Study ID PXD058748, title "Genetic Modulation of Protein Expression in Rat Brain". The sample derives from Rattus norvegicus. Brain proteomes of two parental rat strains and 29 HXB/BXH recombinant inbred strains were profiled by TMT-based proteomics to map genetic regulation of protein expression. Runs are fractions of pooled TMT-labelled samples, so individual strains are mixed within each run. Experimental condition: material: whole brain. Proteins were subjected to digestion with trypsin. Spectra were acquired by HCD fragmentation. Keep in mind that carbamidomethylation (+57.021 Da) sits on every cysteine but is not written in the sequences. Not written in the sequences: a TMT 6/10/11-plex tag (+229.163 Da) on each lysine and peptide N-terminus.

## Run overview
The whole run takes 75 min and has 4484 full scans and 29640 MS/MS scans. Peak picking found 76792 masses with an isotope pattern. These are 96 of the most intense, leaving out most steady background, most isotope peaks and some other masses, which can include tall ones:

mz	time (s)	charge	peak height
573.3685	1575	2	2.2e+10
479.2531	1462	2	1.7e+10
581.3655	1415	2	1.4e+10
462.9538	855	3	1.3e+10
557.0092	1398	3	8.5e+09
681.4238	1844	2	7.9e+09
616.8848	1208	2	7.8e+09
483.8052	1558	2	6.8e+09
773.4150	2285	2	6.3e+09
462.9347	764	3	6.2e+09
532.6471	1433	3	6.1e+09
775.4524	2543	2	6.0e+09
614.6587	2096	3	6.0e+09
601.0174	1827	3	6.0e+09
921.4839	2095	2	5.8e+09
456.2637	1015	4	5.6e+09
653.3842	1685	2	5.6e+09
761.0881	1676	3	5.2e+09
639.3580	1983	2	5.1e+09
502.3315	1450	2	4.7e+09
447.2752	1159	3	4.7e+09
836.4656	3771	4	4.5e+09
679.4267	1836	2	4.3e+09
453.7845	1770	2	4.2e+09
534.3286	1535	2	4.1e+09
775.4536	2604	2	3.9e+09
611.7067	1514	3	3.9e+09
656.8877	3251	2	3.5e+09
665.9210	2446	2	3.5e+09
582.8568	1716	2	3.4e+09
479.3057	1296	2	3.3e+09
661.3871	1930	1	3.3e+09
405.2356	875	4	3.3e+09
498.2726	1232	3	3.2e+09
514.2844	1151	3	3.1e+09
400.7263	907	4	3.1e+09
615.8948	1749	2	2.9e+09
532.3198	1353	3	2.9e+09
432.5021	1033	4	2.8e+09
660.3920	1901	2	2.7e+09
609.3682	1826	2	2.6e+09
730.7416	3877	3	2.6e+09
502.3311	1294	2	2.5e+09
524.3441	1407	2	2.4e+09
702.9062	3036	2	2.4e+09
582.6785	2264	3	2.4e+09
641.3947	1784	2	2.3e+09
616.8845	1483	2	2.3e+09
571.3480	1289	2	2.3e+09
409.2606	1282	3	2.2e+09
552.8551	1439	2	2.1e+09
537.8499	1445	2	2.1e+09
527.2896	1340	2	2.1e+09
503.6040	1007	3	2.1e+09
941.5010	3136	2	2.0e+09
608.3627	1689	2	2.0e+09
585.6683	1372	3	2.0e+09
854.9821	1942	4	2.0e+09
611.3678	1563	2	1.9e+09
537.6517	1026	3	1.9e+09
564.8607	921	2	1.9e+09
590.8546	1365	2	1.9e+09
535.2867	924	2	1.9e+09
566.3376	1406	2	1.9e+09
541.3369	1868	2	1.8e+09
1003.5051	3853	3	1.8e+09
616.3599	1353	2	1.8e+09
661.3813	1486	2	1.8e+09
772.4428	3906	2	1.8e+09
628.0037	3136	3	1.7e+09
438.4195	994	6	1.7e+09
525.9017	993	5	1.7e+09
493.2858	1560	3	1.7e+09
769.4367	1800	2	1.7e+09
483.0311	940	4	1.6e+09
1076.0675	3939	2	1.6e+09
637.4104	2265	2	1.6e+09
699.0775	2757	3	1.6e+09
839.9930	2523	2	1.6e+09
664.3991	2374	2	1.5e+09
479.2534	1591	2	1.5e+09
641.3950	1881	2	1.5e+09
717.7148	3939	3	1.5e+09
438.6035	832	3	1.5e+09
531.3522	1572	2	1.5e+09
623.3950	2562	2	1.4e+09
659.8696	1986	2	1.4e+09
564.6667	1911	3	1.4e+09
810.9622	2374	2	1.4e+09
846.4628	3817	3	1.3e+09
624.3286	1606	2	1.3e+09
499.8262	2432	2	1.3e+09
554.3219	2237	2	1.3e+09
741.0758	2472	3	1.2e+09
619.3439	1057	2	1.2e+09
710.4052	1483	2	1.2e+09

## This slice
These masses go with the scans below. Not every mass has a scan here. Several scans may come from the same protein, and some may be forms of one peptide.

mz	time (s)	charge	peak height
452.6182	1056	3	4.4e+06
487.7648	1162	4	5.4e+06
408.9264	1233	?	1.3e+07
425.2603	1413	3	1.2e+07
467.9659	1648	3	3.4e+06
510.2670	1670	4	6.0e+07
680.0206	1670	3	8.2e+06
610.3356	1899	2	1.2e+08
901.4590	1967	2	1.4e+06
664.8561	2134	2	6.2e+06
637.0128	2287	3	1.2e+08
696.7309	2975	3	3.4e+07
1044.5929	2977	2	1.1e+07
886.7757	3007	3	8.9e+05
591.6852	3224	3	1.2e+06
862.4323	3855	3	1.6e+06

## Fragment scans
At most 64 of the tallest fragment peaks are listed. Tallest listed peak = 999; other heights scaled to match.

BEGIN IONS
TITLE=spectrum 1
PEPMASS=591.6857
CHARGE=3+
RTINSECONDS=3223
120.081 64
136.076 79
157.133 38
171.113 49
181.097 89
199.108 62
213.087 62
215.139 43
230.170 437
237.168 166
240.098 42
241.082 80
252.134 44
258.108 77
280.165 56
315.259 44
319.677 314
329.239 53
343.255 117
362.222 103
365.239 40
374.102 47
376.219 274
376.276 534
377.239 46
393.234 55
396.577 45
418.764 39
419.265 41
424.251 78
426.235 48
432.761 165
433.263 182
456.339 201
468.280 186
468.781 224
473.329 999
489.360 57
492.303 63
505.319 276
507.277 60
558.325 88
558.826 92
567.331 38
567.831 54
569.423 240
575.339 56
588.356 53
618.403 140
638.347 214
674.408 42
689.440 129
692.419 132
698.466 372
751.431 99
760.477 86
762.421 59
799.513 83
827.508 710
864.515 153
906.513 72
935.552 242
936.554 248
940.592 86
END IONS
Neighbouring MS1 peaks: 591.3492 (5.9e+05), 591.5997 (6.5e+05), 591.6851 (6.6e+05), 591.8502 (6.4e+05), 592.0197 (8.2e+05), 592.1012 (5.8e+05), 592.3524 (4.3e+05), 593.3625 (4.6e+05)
Sequence: ILLEELASSDPK
Certainty: 99%
From: [histone H3]-dimethyl-L-lysine(36) demethylase (Kdm2a, A6HYX1)
Assigned peaks: 376.28 [y1 +K], 473.33 [y2 +P], 237.17 [y2++], 588.36 [y3 +D], 762.42 [y5 +SS], 343.26 [b1 +I], 456.34 [b2 +L], 569.42 [b3 +L], 698.47 [b4 +E], 827.51 [b5 +E], 940.59 [b6 +L], 315.26 [a1], 799.51 [a5], 230.17 [whole tag]

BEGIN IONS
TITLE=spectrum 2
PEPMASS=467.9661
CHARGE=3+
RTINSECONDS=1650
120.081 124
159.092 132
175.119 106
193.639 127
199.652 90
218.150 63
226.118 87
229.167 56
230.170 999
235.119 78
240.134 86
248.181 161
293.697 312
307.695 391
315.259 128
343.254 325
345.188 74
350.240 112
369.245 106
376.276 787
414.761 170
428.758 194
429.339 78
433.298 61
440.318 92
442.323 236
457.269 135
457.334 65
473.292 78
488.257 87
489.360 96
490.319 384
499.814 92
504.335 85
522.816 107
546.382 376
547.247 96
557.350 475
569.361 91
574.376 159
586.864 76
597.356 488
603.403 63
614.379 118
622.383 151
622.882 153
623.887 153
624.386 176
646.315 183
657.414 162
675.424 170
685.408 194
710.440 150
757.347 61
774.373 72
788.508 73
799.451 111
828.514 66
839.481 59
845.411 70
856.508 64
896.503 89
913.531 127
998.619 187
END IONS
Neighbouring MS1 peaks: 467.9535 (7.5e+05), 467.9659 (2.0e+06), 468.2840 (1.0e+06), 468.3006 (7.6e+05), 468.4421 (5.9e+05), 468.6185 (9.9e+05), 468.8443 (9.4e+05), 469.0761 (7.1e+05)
Sequence: RVELEGLK
Certainty: 99%
From: High affinity cGMP-specific 3',5'-cyclic phosphodiesterase 9A (Pde9a, Q8QZV1)
Assigned peaks: 376.28 [y1 +K], 489.36 [y2 +L], 546.38 [y3 +G], 675.42 [y4 +E], 788.51 [y5 +L], 193.64 [b1++ +R], 614.38 [b3 +VE], 307.70 [b3++], 856.51 [b5 +LE], 428.76 [b5++], 913.53 [b6 +G], 457.27 [b6++], 657.41 [y4-H2O], 597.36 [b3-NH3], 710.44 [b4-NH3], 839.48 [b5-NH3], 896.50 [b6-NH3], 828.51 [a5], 230.17 [whole tag]

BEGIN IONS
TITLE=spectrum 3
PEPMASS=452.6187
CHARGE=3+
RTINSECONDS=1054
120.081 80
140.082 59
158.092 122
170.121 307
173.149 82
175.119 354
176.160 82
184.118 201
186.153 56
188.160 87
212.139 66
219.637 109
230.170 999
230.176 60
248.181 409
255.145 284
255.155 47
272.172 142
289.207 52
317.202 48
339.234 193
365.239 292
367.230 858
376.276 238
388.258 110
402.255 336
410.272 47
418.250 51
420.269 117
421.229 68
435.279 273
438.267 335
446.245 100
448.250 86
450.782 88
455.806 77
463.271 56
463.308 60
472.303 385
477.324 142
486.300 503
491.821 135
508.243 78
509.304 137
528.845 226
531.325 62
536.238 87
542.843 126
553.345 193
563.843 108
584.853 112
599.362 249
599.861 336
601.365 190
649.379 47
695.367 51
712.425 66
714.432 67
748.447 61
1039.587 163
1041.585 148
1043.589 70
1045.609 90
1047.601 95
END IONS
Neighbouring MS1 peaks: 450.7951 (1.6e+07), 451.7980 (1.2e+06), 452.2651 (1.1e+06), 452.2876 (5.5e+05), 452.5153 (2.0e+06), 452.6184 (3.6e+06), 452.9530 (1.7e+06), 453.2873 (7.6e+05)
Sequence: SEKPALPR
Certainty: 99%
From: Tyrosine-protein kinase (Q2PYT3)
Assigned peaks: 175.12 [y1 +R], 272.17 [y2 +P], 553.35 [y5 +PAL], 455.81 [y6++ +K], 317.20 [b1 +S], 446.25 [b2 +E], 402.26 [b3++ +K], 450.78 [b4++ +P], 486.30 [b5++ +A], 542.84 [b6++ +L], 158.09 [y1-NH3], 255.15 [y2-NH3], 289.21 [a1], 418.25 [a2], 230.17 [whole tag]

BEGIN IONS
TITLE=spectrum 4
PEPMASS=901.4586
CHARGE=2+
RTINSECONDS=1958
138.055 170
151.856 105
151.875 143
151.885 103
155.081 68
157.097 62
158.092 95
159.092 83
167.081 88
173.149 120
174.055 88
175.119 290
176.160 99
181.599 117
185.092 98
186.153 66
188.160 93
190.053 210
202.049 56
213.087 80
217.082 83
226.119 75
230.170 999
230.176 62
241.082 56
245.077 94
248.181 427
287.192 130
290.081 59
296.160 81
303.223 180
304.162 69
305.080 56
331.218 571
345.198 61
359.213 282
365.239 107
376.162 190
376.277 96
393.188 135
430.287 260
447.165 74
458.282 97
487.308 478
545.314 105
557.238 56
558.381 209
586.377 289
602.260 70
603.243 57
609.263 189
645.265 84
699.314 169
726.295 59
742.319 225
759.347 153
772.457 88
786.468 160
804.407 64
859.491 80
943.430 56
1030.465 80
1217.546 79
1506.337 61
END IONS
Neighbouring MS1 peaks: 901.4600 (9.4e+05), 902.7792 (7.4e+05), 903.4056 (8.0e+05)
Sequence: TVGVWSPSPPTCER
Certainty: 99%
From: C4b-binding protein alpha chain (C4bpa, Q63514)
Assigned peaks: 175.12 [y1 +R], 304.16 [y2 +E], 759.35 [y6], 943.43 [y8 +PS], 1030.47 [y9 +S], 331.22 [b1 +T], 430.29 [b2 +V], 487.31 [b3 +G], 586.38 [b4 +V], 772.46 [b5 +W], 859.49 [b6 +S], 158.09 [y1-NH3], 447.17 [y3-NH3], 645.27 [y5-NH3], 742.32 [y6-NH3], 303.22 [a1], 558.38 [a4], 296.16 [PPT internal], 159.09 [imm(W)], 230.17 [whole tag]

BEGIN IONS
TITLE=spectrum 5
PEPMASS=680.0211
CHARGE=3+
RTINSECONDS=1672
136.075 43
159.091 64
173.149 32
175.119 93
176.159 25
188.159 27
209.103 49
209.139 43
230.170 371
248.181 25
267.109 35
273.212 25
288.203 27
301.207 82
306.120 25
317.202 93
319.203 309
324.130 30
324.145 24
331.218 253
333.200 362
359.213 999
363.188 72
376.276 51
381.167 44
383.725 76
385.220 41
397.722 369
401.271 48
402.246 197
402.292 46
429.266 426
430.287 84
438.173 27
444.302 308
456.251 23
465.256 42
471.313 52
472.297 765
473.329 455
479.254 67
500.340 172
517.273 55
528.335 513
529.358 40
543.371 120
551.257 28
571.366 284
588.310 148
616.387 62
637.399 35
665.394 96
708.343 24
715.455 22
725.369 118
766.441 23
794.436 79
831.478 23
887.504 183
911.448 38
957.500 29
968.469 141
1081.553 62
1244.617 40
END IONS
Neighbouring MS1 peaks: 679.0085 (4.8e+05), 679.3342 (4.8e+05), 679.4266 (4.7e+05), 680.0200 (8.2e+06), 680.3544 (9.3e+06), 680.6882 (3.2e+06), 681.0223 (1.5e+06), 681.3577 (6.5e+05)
Sequence: AQVHEYLGWHADNIR
Certainty: 99%
From: Glutathione S-transferase theta-2 (Gstt2, P30713)
Assigned peaks: 175.12 [y1 +R], 288.20 [y2 +I], 402.25 [y3 +N], 517.27 [y4 +D], 588.31 [y5 +A], 725.37 [y6 +H], 363.19 [y6++], 911.45 [y7 +W], 968.47 [y8 +G], 1081.55 [y9 +L], 1244.62 [y10 +Y], 301.21 [b1 +A], 429.27 [b2 +Q], 528.34 [b3 +V], 665.39 [b4 +H], 333.20 [b4++], 794.44 [b5 +E], 397.72 [b5++], 957.50 [b6 +Y], 479.25 [b6++], 385.22 [y3-NH3], 708.34 [y6-NH3], 273.21 [a1], 401.27 [a2], 500.34 [a3], 637.40 [a4], 766.44 [a5], 209.10 [HA internal], 267.11 [HE internal], 324.13 [HAD internal], 324.15 [WH internal], 381.17 [GWH internal], 438.17 [HADN internal], 136.08 [imm(Y)], 159.09 [imm(W)], 230.17 [whole tag]
Probable second peptide in the scan: SIVSVGDPK, charge 2, m/z 680.42; its peaks: 376.28 [y1], 430.29 [b2], 473.33 [y2], 529.36 [b3], 616.39 [b4], 715.46 [b5], 831.48 [y6], 887.50 [b7]

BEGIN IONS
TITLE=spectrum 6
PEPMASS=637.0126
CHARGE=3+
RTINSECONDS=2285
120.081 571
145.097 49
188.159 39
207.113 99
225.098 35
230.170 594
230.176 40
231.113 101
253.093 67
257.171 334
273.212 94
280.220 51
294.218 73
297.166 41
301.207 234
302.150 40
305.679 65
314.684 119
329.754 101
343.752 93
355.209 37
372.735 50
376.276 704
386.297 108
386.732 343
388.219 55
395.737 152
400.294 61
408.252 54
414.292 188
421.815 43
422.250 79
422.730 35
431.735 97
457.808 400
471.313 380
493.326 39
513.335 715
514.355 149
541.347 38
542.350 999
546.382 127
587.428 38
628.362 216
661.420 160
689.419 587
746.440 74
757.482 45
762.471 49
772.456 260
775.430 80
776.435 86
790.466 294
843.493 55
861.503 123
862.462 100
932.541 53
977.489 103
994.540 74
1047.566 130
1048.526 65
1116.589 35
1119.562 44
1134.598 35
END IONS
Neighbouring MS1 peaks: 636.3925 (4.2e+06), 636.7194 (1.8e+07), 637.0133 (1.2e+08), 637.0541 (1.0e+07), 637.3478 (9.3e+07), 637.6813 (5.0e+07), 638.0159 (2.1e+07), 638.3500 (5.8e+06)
Sequence: AIGAFTAADSFDHK
Certainty: 99%
From: Parvalbumin alpha (Pvalb, P02625)
Assigned peaks: 376.28 [y1 +K], 513.34 [y2 +H], 257.17 [y2++], 628.36 [y3 +D], 314.68 [y3++], 775.43 [y4 +F], 388.22 [y4++], 862.46 [y5 +S], 431.74 [y5++], 977.49 [y6 +D], 1048.53 [y7 +A], 1119.56 [y8 +A], 301.21 [b1 +A], 414.29 [b2 +I], 471.31 [b3 +G], 542.35 [b4 +A], 689.42 [b5 +F], 790.47 [b6 +T], 861.50 [b7 +A], 932.54 [b8 +A], 1047.57 [b9 +D], 1134.60 [b10 +S], 305.68 [y3-H2O++], 422.73 [y5-H2O++], 772.46 [b6-H2O], 843.49 [b7-H2O], 1116.59 [b10-H2O], 273.21 [a1], 386.30 [a2], 514.36 [a4], 661.42 [a5], 762.47 [a6], 225.10 [DH-CO internal], 253.09 [DH internal], 120.08 [imm(F)], 230.17 [whole tag]

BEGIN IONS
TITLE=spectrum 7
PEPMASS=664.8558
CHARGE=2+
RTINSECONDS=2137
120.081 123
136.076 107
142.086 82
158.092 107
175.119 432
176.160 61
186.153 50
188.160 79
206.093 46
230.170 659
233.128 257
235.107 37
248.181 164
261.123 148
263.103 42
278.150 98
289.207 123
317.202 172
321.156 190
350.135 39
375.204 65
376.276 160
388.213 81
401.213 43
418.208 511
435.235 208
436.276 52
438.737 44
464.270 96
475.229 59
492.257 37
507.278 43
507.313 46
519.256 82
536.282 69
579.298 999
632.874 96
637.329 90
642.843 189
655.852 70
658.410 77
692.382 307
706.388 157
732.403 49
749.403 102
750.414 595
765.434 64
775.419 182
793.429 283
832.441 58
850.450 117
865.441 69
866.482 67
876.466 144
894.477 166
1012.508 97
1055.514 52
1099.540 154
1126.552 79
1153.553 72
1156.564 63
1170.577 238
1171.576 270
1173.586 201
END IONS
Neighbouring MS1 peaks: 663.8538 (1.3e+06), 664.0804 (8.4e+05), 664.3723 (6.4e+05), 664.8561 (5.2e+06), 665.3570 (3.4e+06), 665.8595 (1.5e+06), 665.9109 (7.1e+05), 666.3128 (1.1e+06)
Sequence: SFDLTTPYR
Certainty: 99%
From: Arf-GAP with Rho-GAP domain, ANK repeat and PH domain-containing protein 1 (Arap1, A0A8I6AQA1)
Assigned peaks: 175.12 [y1 +R], 435.24 [y3 +PY], 536.28 [y4 +T], 637.33 [y5 +T], 750.41 [y6 +L], 865.44 [y7 +D], 1012.51 [y8 +F], 317.20 [b1 +S], 464.27 [b2 +F], 579.30 [b3 +D], 692.38 [b4 +L], 793.43 [b5 +T], 894.48 [b6 +T], 158.09 [y1-NH3], 321.16 [y2-NH3], 418.21 [y3-NH3], 519.26 [y4-NH3], 732.40 [y6-H2O], 775.42 [b5-H2O], 876.47 [b6-H2O], 289.21 [a1], 436.28 [a2], 765.43 [a5], 866.48 [a6], 655.85 [p-H2O++], 233.13 [PY-CO internal], 235.11 [FD-CO internal], 261.12 [PY internal], 263.10 [FD internal], 120.08 [imm(F)], 136.08 [imm(Y)], 230.17 [whole tag]

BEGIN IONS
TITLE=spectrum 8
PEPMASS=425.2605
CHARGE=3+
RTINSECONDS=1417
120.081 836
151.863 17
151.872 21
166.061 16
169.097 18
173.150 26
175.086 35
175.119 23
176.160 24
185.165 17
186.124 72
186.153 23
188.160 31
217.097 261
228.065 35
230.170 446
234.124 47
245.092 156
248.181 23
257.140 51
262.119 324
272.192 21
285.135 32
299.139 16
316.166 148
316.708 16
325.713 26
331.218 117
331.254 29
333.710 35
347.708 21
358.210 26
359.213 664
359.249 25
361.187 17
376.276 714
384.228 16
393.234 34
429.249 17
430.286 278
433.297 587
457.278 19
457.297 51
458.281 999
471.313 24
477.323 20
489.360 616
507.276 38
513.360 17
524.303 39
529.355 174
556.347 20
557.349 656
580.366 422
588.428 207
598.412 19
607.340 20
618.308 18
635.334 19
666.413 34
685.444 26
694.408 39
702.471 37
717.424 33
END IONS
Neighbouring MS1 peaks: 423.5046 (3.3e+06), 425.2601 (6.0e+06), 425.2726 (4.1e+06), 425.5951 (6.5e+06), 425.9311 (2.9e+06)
Sequence: EVVHFGK
Certainty: 99%
From: Reelin (Reln, P58751)
Assigned peaks: 376.28 [y1 +K], 433.30 [y2 +G], 580.37 [y3 +F], 717.42 [y4 +H], 359.21 [b1 +E], 458.28 [b2 +V], 557.35 [b3 +V], 694.41 [b4 +H], 347.71 [b4++], 359.25 [y1-NH3], 331.22 [a1], 430.29 [a2], 529.36 [a3], 666.41 [a4], 257.14 [HF-CO internal], 285.14 [HF internal], 120.08 [imm(F)], 230.17 [whole tag]

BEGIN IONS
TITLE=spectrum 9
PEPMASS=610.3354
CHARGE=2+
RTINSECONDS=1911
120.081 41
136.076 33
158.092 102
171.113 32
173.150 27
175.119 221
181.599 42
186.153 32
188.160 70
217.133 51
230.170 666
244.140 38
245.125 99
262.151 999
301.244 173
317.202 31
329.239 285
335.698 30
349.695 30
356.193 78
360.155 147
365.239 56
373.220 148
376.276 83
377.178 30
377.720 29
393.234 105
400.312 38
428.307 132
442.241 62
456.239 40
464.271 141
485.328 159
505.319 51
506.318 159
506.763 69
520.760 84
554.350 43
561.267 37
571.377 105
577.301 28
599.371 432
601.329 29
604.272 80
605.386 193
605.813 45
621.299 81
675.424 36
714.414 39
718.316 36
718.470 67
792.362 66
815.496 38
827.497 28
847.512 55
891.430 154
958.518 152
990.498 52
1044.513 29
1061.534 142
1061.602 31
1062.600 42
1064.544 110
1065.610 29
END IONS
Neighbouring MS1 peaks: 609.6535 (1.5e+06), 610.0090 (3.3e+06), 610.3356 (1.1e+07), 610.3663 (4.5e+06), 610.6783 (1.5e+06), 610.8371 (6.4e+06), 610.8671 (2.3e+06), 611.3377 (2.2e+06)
Sequence: VVGNPFDSR
Certainty: 99%
From: Aldehyde dehydrogenase, mitochondrial (Aldh2, P11884)
Assigned peaks: 175.12 [y1 +R], 262.15 [y2 +S], 377.18 [y3 +D], 621.30 [y5 +PF], 792.36 [y7 +GN], 891.43 [y8 +V], 329.24 [b1 +V], 428.31 [b2 +V], 485.33 [b3 +G], 599.37 [b4 +N], 958.52 [b7 +PFD], 158.09 [y1-NH3], 244.14 [y2-H2O], 245.13 [y2-NH3], 360.16 [y3-NH3], 604.27 [y5-NH3], 718.32 [y6-NH3], 301.24 [a1], 400.31 [a2], 571.38 [a4], 601.33 [p-H2O++], 120.08 [imm(F)], 230.17 [whole tag]

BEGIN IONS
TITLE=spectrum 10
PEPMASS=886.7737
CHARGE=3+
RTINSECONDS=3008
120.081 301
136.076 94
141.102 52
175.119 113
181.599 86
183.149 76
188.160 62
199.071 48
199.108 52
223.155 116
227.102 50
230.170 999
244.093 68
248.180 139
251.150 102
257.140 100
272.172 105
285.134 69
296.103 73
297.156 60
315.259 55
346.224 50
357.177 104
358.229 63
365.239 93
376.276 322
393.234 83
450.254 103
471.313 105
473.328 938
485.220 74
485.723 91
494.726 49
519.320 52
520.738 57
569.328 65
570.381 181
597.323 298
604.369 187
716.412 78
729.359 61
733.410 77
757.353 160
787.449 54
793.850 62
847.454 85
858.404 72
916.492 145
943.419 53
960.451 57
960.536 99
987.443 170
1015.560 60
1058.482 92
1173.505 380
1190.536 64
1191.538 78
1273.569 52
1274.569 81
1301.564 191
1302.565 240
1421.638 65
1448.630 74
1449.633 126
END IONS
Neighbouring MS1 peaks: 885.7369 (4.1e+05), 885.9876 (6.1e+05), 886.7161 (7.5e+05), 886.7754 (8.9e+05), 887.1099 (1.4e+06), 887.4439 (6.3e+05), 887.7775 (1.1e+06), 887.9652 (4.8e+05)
Sequence: YGFCETADQFHILNEMPK
Certainty: 99%
From: Complement component C8 gamma chain (C8g_predicted, A6JT74)
Assigned peaks: 376.28 [y1 +K], 473.33 [y2 +P], 604.37 [y3 +M], 733.41 [y4 +E], 847.45 [y5 +N], 960.54 [y6 +L], 393.23 [b1 +Y], 450.25 [b2 +G], 597.32 [b3 +F], 757.35 [b4 +C], 987.44 [b6 +ET], 1058.48 [b7 +A], 1173.51 [b8 +D], 1301.56 [b9 +Q], 1448.63 [b10 +F], 365.24 [a1], 569.33 [a3], 729.36 [a4], 1273.57 [a9], 223.16 [HI-CO internal], 244.09 [DQ internal], 251.15 [HI internal], 257.14 [FH-CO internal], 285.13 [FH internal], 357.18 [LNE internal], 120.08 [imm(F)], 136.08 [imm(Y)], 230.17 [whole tag], 1274.57 [a9 isotope], 1302.57 [b9 isotope], 1449.63 [b10 isotope]

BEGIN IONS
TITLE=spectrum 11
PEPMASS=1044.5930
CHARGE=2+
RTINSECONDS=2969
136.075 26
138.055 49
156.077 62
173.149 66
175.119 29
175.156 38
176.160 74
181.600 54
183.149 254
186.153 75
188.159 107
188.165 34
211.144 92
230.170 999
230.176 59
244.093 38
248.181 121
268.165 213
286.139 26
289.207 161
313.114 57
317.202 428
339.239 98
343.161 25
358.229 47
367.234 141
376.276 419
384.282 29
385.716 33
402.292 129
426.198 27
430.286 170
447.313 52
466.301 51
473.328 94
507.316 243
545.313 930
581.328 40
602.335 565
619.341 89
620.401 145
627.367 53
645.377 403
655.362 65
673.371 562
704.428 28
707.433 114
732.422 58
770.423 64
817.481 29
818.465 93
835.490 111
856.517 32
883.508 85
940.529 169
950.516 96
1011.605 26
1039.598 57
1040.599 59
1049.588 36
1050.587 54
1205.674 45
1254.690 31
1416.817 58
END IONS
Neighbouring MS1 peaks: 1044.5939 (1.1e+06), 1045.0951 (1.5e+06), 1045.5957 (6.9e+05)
Sequence: SLDGAPIGVVDQSLMK
Certainty: 99%
From: Erythrocyte membrane protein band 4.1-like 2 (Epb41l2, A0A0G2K162)
Assigned peaks: 376.28 [y1 +K], 507.32 [y2 +M], 620.40 [y3 +L], 707.43 [y4 +S], 835.49 [y5 +Q], 950.52 [y6 +D], 1049.59 [y7 +V], 1205.67 [y9 +GV], 317.20 [b1 +S], 430.29 [b2 +L], 545.31 [b3 +D], 602.34 [b4 +G], 673.37 [b5 +A], 770.42 [b6 +P], 883.51 [b7 +I], 940.53 [b8 +G], 1039.60 [b9 +V], 817.48 [y5-H2O], 818.47 [y5-NH3], 655.36 [b5-H2O], 289.21 [a1], 402.29 [a2], 645.38 [a5], 1011.61 [a9], 183.15 [PI-CO internal], 211.14 [PI internal], 244.09 [DQ internal], 268.17 [PIG internal], 286.14 [LDG internal], 343.16 [VDQ internal], 367.23 [PIGV internal], 466.30 [PIGVV internal], 581.33 [PIGVVD internal], 230.17 [whole tag], 1040.60 [b9 isotope]

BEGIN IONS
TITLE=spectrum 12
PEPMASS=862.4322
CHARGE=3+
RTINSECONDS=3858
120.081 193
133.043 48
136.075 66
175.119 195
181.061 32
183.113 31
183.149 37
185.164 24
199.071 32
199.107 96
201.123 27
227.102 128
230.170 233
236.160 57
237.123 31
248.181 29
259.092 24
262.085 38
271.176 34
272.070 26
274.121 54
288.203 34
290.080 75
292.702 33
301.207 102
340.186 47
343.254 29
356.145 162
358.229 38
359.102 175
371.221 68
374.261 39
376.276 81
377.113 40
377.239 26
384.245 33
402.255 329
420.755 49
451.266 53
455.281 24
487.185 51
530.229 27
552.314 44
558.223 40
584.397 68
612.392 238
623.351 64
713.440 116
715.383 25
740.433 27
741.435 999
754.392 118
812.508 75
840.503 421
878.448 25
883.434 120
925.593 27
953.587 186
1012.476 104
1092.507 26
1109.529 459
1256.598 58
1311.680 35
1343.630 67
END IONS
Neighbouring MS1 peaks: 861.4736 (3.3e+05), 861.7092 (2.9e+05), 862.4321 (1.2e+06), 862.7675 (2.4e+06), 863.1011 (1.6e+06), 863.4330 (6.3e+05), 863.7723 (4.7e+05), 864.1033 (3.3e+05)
Sequence: ATPIEVLCESFPEEMATYLR
Certainty: 99%
From: Casein kinase I isoform gamma-2 (Csnk1g2, Q62762)
Assigned peaks: 175.12 [y1 +R], 288.20 [y2 +L], 451.27 [y3 +Y], 552.31 [y4 +T], 623.35 [y5 +A], 754.39 [y6 +M], 883.43 [y7 +E], 1012.48 [y8 +E], 1109.53 [y9 +P], 1256.60 [y10 +F], 1343.63 [y11 +S], 301.21 [b1 +A], 402.26 [b2 +T], 612.39 [b4 +PI], 741.44 [b5 +E], 840.50 [b6 +V], 953.59 [b7 +L], 271.18 [y2-NH3], 384.25 [b2-H2O], 1311.68 [b10-H2O], 374.26 [a2], 584.40 [a4], 713.44 [a5], 812.51 [a6], 925.59 [a7], 199.11 [TP internal], 227.10 [PE internal], 259.09 [EE internal], 262.09 [CE-CO internal], 272.07 [CE-H2O internal], 274.12 [LC internal], 290.08 [CE internal], 340.19 [PIE internal], 356.15 [PEE internal], 359.10 [CES-H2O internal], 377.11 [CES internal], 487.19 [PEEM internal], 558.22 [PEEMA internal], 120.08 [imm(F)], 133.04 [imm(C(cam))], 136.08 [imm(Y)], 230.17 [whole tag]

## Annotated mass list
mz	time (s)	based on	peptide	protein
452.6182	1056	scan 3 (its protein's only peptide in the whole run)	SEKPALPR	Tyrosine-protein kinase (Q2PYT3) (rests on one peptide)
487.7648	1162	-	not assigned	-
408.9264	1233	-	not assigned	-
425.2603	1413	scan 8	EVVHFGK	Reln
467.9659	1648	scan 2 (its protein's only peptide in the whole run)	RVELEGLK	Pde9a (rests on one peptide)
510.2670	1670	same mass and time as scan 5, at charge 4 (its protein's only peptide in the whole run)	AQVHEYLGWHADNIR	Gstt2 (rests on one peptide)
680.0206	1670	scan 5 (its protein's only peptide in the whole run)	AQVHEYLGWHADNIR	Gstt2 (rests on one peptide)
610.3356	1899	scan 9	VVGNPFDSR	Aldh2
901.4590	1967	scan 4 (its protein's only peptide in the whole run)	TVGVWSPSPPTCER	C4bpa (rests on one peptide)
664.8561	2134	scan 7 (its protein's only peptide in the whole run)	SFDLTTPYR	Arap1 (rests on one peptide)
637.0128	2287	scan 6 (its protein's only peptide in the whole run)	AIGAFTAADSFDHK	Pvalb (rests on one peptide)
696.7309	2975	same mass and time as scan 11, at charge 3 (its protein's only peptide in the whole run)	SLDGAPIGVVDQSLMK	Epb41l2 (rests on one peptide)
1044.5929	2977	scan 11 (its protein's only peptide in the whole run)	SLDGAPIGVVDQSLMK	Epb41l2 (rests on one peptide)
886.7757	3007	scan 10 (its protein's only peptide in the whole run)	YGFCETADQFHILNEMPK	Complement component C8 gamma chain (A6JT74) (rests on one peptide)
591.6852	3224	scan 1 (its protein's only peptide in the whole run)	ILLEELASSDPK	Kdm2a (rests on one peptide)
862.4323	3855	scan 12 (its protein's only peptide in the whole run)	ATPIEVLCESFPEEMATYLR	Csnk1g2 (rests on one peptide)